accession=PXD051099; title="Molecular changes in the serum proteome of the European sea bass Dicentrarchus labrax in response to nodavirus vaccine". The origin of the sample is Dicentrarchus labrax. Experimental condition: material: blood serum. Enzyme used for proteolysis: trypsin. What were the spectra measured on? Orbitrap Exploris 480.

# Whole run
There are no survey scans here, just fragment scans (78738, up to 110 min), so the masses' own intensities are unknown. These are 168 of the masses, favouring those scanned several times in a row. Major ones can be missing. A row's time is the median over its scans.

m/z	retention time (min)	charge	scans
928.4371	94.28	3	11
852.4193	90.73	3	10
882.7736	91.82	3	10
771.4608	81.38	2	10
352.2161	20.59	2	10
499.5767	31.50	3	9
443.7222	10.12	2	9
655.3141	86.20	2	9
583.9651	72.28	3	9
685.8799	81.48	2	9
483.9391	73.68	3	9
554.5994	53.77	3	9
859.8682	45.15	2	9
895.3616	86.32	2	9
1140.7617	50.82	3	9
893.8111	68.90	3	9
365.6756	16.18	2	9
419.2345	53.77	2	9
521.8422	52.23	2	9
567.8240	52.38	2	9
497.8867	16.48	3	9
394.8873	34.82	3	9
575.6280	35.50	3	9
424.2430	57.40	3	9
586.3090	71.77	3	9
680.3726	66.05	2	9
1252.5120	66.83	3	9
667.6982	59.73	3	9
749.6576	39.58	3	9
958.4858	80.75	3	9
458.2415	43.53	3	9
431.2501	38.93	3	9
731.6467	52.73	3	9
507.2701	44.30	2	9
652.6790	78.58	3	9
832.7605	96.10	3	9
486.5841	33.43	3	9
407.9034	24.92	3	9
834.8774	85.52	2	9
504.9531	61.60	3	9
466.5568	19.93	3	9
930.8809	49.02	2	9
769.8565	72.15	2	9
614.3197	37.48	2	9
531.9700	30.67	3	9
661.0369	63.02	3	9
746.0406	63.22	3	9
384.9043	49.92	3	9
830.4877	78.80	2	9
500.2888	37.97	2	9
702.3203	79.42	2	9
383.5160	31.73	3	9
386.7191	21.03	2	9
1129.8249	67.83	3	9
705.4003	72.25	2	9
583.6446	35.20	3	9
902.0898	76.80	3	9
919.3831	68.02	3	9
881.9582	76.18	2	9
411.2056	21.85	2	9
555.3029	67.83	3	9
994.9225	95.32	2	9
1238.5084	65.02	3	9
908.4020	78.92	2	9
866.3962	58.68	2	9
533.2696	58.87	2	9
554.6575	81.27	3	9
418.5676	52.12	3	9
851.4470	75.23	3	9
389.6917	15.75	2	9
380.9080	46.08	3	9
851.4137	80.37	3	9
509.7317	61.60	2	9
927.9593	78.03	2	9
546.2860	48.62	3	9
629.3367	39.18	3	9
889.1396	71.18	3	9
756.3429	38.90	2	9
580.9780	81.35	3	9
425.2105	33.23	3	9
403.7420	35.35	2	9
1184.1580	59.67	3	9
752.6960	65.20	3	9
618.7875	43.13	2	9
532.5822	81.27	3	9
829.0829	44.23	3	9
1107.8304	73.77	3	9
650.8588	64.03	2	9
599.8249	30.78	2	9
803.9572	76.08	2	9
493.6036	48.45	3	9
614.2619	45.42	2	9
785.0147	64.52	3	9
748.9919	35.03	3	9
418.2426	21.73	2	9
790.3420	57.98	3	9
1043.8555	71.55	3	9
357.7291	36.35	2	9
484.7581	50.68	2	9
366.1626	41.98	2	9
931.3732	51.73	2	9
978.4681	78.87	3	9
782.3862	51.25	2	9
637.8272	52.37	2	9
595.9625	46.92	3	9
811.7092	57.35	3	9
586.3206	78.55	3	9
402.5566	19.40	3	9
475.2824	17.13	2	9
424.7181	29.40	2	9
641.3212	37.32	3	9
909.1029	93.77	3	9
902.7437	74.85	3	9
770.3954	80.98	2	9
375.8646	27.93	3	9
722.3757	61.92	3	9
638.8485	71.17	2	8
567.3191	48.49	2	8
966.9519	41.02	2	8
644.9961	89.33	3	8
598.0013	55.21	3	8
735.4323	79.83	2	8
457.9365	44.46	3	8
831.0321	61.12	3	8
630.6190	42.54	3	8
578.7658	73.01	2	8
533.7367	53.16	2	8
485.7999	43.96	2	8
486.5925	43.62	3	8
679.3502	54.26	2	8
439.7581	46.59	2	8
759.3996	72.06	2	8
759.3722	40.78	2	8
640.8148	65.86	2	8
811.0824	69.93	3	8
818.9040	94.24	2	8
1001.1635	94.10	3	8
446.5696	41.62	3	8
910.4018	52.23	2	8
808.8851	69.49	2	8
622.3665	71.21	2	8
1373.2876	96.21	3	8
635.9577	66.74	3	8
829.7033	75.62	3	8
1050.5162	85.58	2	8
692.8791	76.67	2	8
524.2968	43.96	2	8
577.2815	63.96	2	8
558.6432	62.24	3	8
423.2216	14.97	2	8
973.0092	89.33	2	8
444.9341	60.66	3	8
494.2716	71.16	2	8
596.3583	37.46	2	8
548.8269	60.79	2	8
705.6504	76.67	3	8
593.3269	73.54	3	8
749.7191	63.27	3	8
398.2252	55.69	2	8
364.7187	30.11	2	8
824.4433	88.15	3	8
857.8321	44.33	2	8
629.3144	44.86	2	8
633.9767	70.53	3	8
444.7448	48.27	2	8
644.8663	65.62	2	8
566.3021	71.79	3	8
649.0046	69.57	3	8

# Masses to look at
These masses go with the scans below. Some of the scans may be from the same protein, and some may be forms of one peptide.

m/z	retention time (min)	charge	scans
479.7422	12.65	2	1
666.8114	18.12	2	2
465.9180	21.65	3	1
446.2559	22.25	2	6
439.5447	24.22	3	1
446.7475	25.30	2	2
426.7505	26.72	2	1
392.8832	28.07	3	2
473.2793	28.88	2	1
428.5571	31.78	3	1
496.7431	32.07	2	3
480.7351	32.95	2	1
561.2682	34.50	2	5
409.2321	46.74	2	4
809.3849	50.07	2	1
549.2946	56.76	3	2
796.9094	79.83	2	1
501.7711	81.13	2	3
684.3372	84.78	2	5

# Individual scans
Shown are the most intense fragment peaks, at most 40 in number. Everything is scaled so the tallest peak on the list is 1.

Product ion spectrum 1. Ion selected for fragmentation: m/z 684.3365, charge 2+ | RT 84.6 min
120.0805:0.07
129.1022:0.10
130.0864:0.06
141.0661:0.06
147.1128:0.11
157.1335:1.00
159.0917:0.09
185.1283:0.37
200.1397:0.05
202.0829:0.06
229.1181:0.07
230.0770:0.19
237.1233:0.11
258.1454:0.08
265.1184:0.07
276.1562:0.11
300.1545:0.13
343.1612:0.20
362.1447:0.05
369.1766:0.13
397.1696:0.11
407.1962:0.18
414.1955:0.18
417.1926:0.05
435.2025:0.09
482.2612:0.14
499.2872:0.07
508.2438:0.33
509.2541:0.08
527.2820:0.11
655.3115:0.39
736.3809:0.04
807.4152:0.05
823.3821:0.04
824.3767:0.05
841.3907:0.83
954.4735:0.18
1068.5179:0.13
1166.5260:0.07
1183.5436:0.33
Proposed peptides:
* ALDNIWFTMEK (99%)
Source protein: Apolipoprotein M (apom, A0A8C4ENL3)
Ion assignments: immonium F 120.0805 | y1-H2O 129.1022 | y1-NH3 130.0864 | y1 147.1128 | a2 157.1335 | immonium W 159.0917 | b2 185.1283 | DN-CO internal 202.0829 | LD internal 229.1181 | DN internal 230.0770 | y2-H2O 258.1454 | y2 276.1562 | b3 300.1545 | LDN internal 343.1612 | b4-NH3 397.1696 | y3 407.1962 | b4 414.1955 | WFT-H2O internal 417.1926 | WFT internal 435.2025 | a5 499.2872 | y4 508.2438 | b5 527.2820 | y5 655.3115 | y6-H2O 823.3821 | y6 841.3907 | y7 954.4735 | y8 1068.5179 | y9-NH3 1166.5260 | y9 1183.5436

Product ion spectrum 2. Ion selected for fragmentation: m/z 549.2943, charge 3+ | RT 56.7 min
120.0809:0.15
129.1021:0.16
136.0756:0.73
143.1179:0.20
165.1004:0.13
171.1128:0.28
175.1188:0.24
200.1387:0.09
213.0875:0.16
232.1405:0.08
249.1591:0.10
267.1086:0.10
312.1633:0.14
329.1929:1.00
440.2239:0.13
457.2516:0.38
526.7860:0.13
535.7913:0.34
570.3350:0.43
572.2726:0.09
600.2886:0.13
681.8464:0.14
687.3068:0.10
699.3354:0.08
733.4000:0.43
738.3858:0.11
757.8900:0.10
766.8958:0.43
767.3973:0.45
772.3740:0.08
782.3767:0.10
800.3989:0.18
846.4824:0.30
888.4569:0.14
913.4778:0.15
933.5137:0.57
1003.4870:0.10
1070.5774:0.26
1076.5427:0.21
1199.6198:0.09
Proposed peptides:
* LGLYEHSLYLQPGR (75%)
* something unlisted (25%)
Ion assignments: immonium Y 136.0756 | a2 143.1179 | y3++ 165.1004 | b2 171.1128 | y1 175.1188 | y2 232.1405 | EH internal 267.1086 | y3-NH3 312.1633 | y3 329.1929 | y4-NH3 440.2239 | y4 457.2516 | y9-H2O++ 526.7860 | y9++ 535.7913 | y5 570.3350 | y11++ 681.8464 | y6 733.4000 | y12++ 738.3858 | y13-H2O++ 757.8900 | y13++ 766.8958 | y13++ isotope 767.3973 | b7-H2O 782.3767 | b7 800.3989 | y7 846.4824 | b8 913.4778 | y8 933.5137 | y9 1070.5774 | b9 1076.5427 | y10 1199.6198

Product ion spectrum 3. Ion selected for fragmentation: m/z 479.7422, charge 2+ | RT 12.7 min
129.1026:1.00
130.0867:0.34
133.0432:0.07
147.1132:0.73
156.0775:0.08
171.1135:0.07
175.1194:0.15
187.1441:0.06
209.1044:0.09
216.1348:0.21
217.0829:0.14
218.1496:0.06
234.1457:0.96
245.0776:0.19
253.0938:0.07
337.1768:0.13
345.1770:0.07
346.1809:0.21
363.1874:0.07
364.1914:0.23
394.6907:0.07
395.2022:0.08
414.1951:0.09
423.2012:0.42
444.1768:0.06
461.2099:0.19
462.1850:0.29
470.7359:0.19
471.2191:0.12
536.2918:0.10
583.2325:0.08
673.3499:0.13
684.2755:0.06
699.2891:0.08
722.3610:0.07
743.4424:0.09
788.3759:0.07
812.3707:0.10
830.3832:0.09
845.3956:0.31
Proposed peptides:
* IGDHC(cam)TKK (99%)
Source protein: Apolipoprotein M (apom, A0A8C4ENL3)
Ion assignments: y1-H2O 129.1026 | y1-NH3 130.0867 | immonium C(cam) 133.0432 | y1 147.1132 | b2 171.1135 | y5++ 337.1768 | y6++ 394.6907 | a4 395.2022 | y7-H2O++ 414.1951 | b4 423.2012 | parent-H2O++ 470.7359 | y4 536.2918 | b5 583.2325 | y5 673.3499 | b6 684.2755 | y6 788.3759 | b7 812.3707 | y7 845.3956

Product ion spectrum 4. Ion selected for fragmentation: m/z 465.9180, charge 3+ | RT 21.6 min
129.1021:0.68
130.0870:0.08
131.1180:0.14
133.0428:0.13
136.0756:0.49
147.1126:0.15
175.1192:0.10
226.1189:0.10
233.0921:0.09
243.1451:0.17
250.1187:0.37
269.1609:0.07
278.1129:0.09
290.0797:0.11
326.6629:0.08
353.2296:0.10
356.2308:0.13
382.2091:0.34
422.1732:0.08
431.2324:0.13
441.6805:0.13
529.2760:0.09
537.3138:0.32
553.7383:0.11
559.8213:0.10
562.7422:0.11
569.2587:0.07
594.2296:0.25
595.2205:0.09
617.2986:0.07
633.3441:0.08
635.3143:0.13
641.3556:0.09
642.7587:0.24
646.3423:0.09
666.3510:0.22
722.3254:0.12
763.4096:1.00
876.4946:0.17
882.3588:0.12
Proposed peptides:
* NYNKLPEAYRK (99%)
Source protein: Retinoic acid receptor responder protein 2 (A0A8P4GBT2)
Ion assignments: y1-H2O 129.1021 | y1-NH3 130.0870 | immonium Y 136.0756 | y1 147.1126 | NK internal 243.1451 | a2 250.1187 | y4++ 269.1609 | b2 278.1129 | NKL internal 356.2308 | y6++ 382.2091 | y4 537.3138 | y9++ 559.8213 | b5 633.3441 | y10++ 641.3556 | y5 666.3510 | y6 763.4096 | y7 876.4946

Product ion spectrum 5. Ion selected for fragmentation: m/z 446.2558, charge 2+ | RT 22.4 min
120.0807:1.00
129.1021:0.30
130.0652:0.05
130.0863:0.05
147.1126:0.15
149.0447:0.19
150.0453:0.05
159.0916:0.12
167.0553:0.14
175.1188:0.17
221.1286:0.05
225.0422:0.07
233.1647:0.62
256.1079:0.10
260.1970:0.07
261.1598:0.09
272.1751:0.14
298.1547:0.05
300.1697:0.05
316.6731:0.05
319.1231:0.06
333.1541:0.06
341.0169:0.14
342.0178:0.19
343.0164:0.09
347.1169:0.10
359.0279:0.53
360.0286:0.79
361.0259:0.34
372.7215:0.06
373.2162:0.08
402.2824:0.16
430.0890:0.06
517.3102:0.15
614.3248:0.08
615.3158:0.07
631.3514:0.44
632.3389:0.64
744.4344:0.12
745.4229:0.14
Proposed peptides:
* IFNDKVR (80%)
* FINDKVR (15%)
Source protein: RIB43A domain with coiled-coils 2 (ribc2, A0A8C4NN33), if the peptide is right
Ion assignments (top candidate): immonium F 120.0807 | y1 175.1188 | a2 233.1647 | b2 261.1598 | y3 402.2824 | y4 517.3102 | y5-NH3 614.3248 | y5 631.3514

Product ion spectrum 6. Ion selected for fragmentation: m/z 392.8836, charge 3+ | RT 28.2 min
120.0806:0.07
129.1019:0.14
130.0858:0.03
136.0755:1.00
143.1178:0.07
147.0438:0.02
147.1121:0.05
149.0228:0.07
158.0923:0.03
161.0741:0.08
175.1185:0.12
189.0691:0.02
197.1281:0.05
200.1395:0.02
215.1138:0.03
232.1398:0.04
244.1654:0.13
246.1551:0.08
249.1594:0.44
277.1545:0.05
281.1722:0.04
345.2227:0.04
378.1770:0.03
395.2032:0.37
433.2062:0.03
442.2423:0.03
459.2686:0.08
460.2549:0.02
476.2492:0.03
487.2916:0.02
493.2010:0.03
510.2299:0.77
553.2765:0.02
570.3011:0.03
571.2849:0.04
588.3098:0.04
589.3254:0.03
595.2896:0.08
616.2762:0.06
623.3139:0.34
Proposed peptides:
* AKEFIENVAR (90%)
Source protein: Collagen alpha-2(VI) chain (A0A8C4IHD7)
Ion assignments: immonium F 120.0806 | y1-NH3 158.0923 | y1 175.1185 | b2 200.1395 | y2 246.1551 | y3 345.2227 | y4-NH3 442.2423 | y4 459.2686 | b4 476.2492 | y5-H2O 570.3011 | y5-NH3 571.2849 | y5 588.3098 | b5 589.3254

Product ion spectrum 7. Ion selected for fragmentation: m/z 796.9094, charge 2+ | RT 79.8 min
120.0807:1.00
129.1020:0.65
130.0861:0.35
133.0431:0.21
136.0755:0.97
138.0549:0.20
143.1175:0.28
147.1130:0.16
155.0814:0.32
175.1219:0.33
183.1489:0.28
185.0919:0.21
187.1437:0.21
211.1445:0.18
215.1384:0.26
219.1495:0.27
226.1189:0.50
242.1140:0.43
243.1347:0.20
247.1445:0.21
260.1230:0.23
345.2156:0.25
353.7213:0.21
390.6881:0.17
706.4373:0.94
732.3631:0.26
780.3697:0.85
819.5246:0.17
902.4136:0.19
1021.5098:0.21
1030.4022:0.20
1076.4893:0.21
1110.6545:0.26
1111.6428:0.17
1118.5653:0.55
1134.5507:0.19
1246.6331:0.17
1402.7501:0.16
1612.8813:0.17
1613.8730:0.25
Proposed peptides: no peptide assigned

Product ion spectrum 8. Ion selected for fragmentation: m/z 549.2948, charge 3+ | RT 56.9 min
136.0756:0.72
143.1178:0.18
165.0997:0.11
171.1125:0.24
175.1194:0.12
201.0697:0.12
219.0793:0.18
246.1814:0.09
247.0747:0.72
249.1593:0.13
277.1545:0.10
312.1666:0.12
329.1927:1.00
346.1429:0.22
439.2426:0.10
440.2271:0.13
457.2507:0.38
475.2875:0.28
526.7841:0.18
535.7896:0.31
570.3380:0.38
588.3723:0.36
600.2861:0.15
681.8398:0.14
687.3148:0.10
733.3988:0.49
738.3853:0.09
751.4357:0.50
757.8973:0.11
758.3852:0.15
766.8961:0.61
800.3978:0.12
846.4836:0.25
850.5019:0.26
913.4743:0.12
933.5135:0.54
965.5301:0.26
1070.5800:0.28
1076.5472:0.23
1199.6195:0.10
Proposed peptides:
* LGLYEHSLYLQPGR (75%)
* something unlisted (25%)
Ion assignments: immonium Y 136.0756 | a2 143.1178 | y3++ 165.0997 | b2 171.1125 | y1 175.1194 | y5-NH3++ 277.1545 | y3-NH3 312.1666 | y3 329.1927 | y4-H2O 439.2426 | y4-NH3 440.2271 | y4 457.2507 | y9-H2O++ 526.7841 | y9++ 535.7896 | y5 570.3380 | y11++ 681.8398 | y6 733.3988 | y12++ 738.3853 | y13-H2O++ 757.8973 | y13-NH3++ 758.3852 | y13++ 766.8961 | b7 800.3978 | y7 846.4836 | b8 913.4743 | y8 933.5135 | y9 1070.5800 | b9 1076.5472 | y10 1199.6195

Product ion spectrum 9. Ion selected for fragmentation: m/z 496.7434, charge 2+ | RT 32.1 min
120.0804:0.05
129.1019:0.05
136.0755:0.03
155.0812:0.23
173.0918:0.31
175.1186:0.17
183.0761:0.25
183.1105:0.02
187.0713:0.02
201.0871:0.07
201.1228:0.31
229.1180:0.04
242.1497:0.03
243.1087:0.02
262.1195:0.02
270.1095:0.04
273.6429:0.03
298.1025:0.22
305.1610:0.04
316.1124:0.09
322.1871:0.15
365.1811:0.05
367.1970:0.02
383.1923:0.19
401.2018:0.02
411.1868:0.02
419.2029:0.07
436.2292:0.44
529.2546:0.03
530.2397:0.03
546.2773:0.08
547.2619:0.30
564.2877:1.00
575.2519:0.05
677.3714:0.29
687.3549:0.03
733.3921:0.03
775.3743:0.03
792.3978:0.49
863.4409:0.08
Proposed peptides:
* EADIQNFR (99%)
Source protein: Apolipoprotein M (apom, A0A8C4ENL3)
Ion assignments: immonium F 120.0804 | a2 173.0918 | y1 175.1186 | b2-H2O 183.0761 | AD internal 187.0713 | b2 201.0871 | DI-CO internal 201.1228 | DI internal 229.1180 | IQ internal 242.1497 | QN internal 243.1087 | NF internal 262.1195 | b3-H2O 298.1025 | y2-NH3 305.1610 | b3 316.1124 | y2 322.1871 | b4-H2O 411.1868 | y3-NH3 419.2029 | y3 436.2292 | y4-H2O 546.2773 | y4-NH3 547.2619 | y4 564.2877 | y5 677.3714 | y6-NH3 775.3743 | y6 792.3978 | y7 863.4409

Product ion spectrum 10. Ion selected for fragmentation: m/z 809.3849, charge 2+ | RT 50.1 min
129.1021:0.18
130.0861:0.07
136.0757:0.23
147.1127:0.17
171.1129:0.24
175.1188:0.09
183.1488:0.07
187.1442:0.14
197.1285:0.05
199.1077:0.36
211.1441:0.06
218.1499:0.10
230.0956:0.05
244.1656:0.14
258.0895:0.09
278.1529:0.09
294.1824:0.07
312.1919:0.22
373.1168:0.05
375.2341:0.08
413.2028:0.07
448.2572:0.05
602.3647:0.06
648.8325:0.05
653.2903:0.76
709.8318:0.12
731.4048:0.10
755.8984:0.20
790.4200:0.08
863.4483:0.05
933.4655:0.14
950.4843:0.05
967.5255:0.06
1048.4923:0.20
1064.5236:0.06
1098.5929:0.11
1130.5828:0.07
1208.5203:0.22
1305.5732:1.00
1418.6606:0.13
Proposed peptides: not identified

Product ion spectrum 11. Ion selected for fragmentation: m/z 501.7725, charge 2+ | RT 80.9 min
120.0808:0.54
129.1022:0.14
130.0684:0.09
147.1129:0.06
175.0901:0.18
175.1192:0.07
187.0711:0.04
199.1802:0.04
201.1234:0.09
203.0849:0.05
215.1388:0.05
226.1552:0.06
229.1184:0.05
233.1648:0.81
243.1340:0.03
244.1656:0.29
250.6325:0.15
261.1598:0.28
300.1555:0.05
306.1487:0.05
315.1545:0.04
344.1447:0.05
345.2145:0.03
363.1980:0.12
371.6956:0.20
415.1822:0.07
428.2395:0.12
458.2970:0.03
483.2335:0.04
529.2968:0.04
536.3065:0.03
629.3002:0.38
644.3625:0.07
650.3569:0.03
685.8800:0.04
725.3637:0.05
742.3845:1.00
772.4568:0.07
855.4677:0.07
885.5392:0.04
Proposed peptides:
* SHKEFLNK (70%)
* something unlisted (30%)
Source protein: Trafficking protein particle complex subunit 11 (A0A8C4DLA9), if the peptide is right
Ion assignments: immonium F 120.0808 | y1-H2O 129.1022 | y1 147.1129 | y2 261.1598 | b5-H2O++ 306.1487 | b5++ 315.1545 | b6++ 371.6956 | b5 629.3002 | y5 650.3569 | b6-NH3 725.3637 | b6 742.3845

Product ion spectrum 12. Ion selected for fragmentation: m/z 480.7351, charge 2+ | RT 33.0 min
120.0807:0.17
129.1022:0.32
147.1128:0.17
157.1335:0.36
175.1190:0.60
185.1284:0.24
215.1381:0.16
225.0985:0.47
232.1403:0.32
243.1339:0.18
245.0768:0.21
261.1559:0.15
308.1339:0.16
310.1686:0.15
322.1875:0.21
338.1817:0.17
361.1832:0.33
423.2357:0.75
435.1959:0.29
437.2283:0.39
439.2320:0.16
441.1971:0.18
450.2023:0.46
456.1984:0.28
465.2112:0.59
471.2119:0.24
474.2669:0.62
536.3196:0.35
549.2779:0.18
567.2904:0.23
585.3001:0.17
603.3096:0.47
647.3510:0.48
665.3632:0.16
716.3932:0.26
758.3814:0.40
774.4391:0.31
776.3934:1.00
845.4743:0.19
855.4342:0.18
Proposed peptides:
* EDLELEGR (99%)
Source protein: Apolipoprotein M (apom, A0A8C4ENL3)
Ion assignments: y1 175.1190 | y2 232.1403 | b2 245.0768 | y3 361.1832 | y4 474.2669 | y5-H2O 585.3001 | y5 603.3096 | y6 716.3932

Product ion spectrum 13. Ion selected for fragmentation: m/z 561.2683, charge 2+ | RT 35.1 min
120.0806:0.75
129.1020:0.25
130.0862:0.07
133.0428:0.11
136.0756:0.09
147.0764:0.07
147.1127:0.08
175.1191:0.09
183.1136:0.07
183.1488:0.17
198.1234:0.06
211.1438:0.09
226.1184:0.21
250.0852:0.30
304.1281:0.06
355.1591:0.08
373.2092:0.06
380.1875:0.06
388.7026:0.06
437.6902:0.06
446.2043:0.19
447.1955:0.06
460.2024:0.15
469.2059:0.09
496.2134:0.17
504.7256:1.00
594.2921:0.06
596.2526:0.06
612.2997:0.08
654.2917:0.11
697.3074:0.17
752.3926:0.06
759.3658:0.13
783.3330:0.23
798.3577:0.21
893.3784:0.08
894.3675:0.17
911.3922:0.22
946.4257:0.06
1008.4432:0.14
Proposed peptides:
* LPQEKEFC(cam)A (99%)
Source protein: Apolipoprotein M (apom, A0A8C4ENL3)
Ion assignments: immonium F 120.0806 | immonium C(cam) 133.0428 | a2 183.1488 | PQ-CO internal 198.1234 | b2 211.1438 | PQ internal 226.1184 | y2 250.0852 | PQE internal 355.1591 | y7-H2O++ 447.1955 | y8-NH3++ 496.2134 | y8++ 504.7256 | PQEKE internal 612.2997 | y5 654.2917 | PQEKEF internal 759.3658 | y6 783.3330 | y7-H2O 893.3784 | y7-NH3 894.3675 | y7 911.3922 | y8 1008.4432

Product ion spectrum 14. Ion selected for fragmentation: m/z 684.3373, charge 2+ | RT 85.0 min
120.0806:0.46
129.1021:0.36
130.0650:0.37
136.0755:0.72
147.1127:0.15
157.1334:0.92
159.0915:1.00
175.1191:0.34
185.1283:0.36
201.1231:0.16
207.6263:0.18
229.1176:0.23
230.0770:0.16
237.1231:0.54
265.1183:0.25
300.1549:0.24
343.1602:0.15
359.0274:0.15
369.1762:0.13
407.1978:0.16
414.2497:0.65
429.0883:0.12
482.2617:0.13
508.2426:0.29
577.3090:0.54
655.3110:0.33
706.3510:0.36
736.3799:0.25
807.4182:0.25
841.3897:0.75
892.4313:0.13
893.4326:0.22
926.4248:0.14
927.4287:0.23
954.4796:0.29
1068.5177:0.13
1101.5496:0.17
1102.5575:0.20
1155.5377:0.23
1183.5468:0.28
Same precursor as scan 1 and at about the same time. Shared peaks include scan 1's y1, y3, y4, y5, y6, y7, y8 and y9.
Proposed peptides:
* ALDNIWFTMEK (99%)
Source protein: Apolipoprotein M (apom, A0A8C4ENL3)
Ion assignments: immonium F 120.0806 | y1-H2O 129.1021 | y1 147.1127 | a2 157.1334 | immonium W 159.0915 | b2 185.1283 | LD-CO internal 201.1231 | LD internal 229.1176 | DN internal 230.0770 | b3 300.1549 | LDN internal 343.1602 | y3 407.1978 | y4 508.2426 | y5 655.3110 | y6 841.3897 | y7 954.4796 | y8 1068.5177 | y9 1183.5468

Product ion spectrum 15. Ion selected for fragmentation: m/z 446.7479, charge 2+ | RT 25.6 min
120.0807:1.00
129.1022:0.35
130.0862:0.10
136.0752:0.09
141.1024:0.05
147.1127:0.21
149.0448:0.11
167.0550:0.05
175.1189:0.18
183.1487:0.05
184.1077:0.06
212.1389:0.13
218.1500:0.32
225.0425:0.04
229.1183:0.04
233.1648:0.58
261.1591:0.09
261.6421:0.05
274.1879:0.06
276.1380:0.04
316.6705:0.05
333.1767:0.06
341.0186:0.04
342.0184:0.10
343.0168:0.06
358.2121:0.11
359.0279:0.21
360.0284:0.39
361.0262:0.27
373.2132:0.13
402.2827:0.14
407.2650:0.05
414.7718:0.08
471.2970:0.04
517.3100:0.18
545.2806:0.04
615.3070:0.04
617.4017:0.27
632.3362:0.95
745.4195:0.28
Proposed peptides:
* IFN(deam)DKVR (80%)
* FIN(deam)DKVR (15%)
Source protein: RIB43A domain with coiled-coils 2 (ribc2, A0A8C4NN33), if the peptide is right
Ion assignments (top candidate): immonium F 120.0807 | y1 175.1189 | a2 233.1648 | b2 261.1591 | y2 274.1879 | y5++ 316.6705 | y3 402.2827 | y4 517.3100 | y5-NH3 615.3070 | y5 632.3362

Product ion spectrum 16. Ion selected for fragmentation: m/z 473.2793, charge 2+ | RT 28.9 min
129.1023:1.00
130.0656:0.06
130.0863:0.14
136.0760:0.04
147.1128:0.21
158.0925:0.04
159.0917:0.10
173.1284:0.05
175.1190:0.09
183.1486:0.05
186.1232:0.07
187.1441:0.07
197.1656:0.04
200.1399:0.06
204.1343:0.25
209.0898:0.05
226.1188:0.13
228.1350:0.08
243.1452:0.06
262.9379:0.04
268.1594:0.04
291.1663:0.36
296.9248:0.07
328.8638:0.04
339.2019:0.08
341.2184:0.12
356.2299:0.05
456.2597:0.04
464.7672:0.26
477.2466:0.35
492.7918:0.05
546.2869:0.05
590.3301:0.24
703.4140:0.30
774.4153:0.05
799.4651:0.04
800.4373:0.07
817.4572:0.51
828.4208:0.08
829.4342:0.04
Proposed peptides:
* KNLLWSGK (99%)
Source protein: Apolipoprotein M (apom, A0A8C4ENL3)
Ion assignments: y1-H2O 129.1023 | y1-NH3 130.0863 | y1 147.1128 | immonium W 159.0917 | y2-H2O 186.1232 | NL-CO internal 200.1399 | y2 204.1343 | b2-NH3 226.1188 | NL internal 228.1350 | b2 243.1452 | y3 291.1663 | b3-NH3 339.2019 | NLL internal 341.2184 | b3 356.2299 | parent-NH3++ 464.7672 | y4 477.2466 | y5 590.3301 | y6 703.4140 | y7-NH3 800.4373 | y7 817.4572

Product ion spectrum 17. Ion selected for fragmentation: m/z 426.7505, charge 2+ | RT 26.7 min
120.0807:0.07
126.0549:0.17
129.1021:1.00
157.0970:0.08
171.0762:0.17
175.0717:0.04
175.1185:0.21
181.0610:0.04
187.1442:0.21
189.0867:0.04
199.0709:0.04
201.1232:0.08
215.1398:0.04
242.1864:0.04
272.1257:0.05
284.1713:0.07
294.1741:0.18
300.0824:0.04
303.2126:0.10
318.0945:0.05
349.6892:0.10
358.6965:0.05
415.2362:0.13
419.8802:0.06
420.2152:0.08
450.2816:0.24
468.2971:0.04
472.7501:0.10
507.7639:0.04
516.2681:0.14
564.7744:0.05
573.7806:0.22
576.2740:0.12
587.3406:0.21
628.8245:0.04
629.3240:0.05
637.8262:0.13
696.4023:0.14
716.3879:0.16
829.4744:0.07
Proposed peptides:
* GVDLALHK (35%)
* something unlisted (65%)
Source protein: Retinoic acid receptor responder protein 2 (A0A8P4GBT2), if the peptide is right
Ion assignments: a2 129.1021 | b2 157.0970 | b3 272.1257 | y2 284.1713 | y4-H2O 450.2816 | y4 468.2971 | y6 696.4023

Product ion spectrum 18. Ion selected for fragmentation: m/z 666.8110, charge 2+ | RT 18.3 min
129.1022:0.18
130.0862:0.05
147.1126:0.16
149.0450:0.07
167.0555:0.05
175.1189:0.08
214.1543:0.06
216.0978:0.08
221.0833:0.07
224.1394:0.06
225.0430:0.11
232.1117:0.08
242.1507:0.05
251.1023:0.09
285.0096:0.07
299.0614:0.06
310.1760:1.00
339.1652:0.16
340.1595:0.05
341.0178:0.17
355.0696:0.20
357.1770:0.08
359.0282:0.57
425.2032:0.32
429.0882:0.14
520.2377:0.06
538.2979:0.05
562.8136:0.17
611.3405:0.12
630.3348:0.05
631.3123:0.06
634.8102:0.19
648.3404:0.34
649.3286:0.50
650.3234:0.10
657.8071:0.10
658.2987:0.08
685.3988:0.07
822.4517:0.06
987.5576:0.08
Proposed peptides:
* NTAC(cam)HGM(ox)LASVR (60%)
* something unlisted (40%)
Source protein: Apolipoprotein M (apom, A0A8C4ENL3), if the peptide is right
Ion assignments: y1 175.1189 | b2 216.0978 | parent-CH4SO++ 634.8102 | parent-H2O++ 657.8071 | parent-NH3++ 658.2987 | y7-CH4SO 685.3988

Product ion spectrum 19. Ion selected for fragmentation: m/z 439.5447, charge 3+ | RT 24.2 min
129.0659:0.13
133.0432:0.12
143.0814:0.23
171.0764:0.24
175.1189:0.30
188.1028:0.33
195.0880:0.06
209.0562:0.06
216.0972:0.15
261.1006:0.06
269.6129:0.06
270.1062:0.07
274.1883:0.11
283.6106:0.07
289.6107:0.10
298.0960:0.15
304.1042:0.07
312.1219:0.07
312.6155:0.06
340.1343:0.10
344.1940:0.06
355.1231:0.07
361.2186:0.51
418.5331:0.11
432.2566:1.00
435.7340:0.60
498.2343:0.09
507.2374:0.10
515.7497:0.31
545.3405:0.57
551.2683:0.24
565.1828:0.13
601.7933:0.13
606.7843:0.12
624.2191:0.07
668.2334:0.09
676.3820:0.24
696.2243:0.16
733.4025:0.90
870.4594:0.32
Proposed peptides:
* NTAC(cam)HGMLASVR (99%)
Source protein: Apolipoprotein M (apom, A0A8C4ENL3)
Ion assignments: immonium C(cam) 133.0432 | y1 175.1189 | a2 188.1028 | HG internal 195.0880 | b2 216.0972 | b3-NH3 270.1062 | y2 274.1883 | b5-H2O++ 283.6106 | C(cam)H internal 298.0960 | b6-H2O++ 312.1219 | b6-NH3++ 312.6155 | y3-NH3 344.1940 | y3 361.2186 | y4 432.2566 | y8++ 435.7340 | y9-NH3++ 507.2374 | y9++ 515.7497 | y5 545.3405 | y10++ 551.2683 | y11++ 601.7933 | b6-NH3 624.2191 | y6 676.3820 | y7 733.4025 | y8 870.4594

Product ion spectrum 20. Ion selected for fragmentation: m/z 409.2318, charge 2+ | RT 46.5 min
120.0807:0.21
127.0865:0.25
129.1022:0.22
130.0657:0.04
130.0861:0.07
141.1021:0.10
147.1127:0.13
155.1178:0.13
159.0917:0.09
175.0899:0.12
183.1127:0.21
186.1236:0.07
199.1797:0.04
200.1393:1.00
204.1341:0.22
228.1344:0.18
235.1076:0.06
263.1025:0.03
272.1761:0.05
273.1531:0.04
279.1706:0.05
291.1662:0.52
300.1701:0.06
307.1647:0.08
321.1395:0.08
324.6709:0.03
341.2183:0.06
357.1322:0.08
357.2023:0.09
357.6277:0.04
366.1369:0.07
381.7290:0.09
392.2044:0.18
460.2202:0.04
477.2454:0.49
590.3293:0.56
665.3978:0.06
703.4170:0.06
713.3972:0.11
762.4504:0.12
Against scan 16, this peptide measures about 128.09 Da lighter. Recurring here: scan 16's y1, y2, y3, y4, y5 and y6. Shifted by that mass: that scan's b3 to 228.1344 (b2 here).
Proposed peptides:
* NLLWSGK (99%)
Source protein: Apolipoprotein M (apom, A0A8C4ENL3)
Ion assignments: y1-H2O 129.1022 | y1-NH3 130.0861 | y1 147.1127 | immonium W 159.0917 | y2-H2O 186.1236 | a2 200.1393 | y2 204.1341 | b2 228.1344 | LW-CO internal 272.1761 | y3-H2O 273.1531 | y3 291.1662 | LW internal 300.1701 | b3 341.2183 | y4-NH3 460.2202 | y4 477.2454 | y5 590.3293 | y6 703.4170

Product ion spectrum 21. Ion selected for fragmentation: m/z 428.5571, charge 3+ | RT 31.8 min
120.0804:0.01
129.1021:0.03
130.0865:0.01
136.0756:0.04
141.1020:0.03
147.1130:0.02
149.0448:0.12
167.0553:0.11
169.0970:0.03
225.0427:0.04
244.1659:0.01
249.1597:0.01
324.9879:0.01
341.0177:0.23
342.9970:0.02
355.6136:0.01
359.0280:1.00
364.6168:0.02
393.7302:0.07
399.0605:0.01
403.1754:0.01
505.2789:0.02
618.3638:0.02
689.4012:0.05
Proposed peptides:
* YIYHHFYLK (60%)
* something unlisted (40%)
Source protein: Retinoic acid receptor responder protein 2 (A0A8P4GBT2), if the peptide is right
Ion assignments: immonium F 120.0804 | y1-H2O 129.1021 | y1-NH3 130.0865 | immonium Y 136.0756 | y1 147.1130 | a2 249.1597

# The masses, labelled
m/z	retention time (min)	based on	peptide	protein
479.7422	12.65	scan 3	IGDHC(cam)TKK	apom
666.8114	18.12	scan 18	NTAC(cam)HGM(ox)LASVR (uncertain)	apom, if the peptide is right
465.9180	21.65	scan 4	NYNKLPEAYRK	Retinoic acid receptor responder protein 2 (A0A8P4GBT2)
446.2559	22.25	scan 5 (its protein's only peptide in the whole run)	IFNDKVR (uncertain)	ribc2, if the peptide is right (rests on one peptide)
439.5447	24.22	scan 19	NTAC(cam)HGMLASVR	apom
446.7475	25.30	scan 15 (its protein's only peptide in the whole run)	IFN(deam)DKVR (uncertain)	ribc2, if the peptide is right (rests on one peptide)
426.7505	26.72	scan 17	GVDLALHK (only a guess)	Retinoic acid receptor responder protein 2 (A0A8P4GBT2), if the peptide is right
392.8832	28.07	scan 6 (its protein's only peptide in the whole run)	AKEFIENVAR	Collagen alpha-2(VI) chain (A0A8C4IHD7) (rests on one peptide)
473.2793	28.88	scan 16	KNLLWSGK	apom
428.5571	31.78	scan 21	YIYHHFYLK (uncertain)	Retinoic acid receptor responder protein 2 (A0A8P4GBT2), if the peptide is right
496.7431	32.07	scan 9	EADIQNFR	apom
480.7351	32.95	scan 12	EDLELEGR	apom
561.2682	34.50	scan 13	LPQEKEFC(cam)A	apom
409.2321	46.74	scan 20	NLLWSGK	apom
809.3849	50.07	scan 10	unknown	-
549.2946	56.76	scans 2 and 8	LGLYEHSLYLQPGR (uncertain)	-
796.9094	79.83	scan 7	unknown	-
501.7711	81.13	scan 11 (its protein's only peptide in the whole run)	SHKEFLNK (uncertain)	Trafficking protein particle complex subunit 11 (A0A8C4DLA9), if the peptide is right (rests on one peptide)
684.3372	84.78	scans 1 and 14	ALDNIWFTMEK	apom

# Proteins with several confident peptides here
- Scans 1, 3, 9, 12, 13, 14, 16, 19 and 20: 8 peptides of Apolipoprotein M (apom, A0A8C4ENL3). These scans cover residues 53-71, 85-92, 103-110, 114-121 and 170-190 of its 190 residues. Scan 18 may belong here too.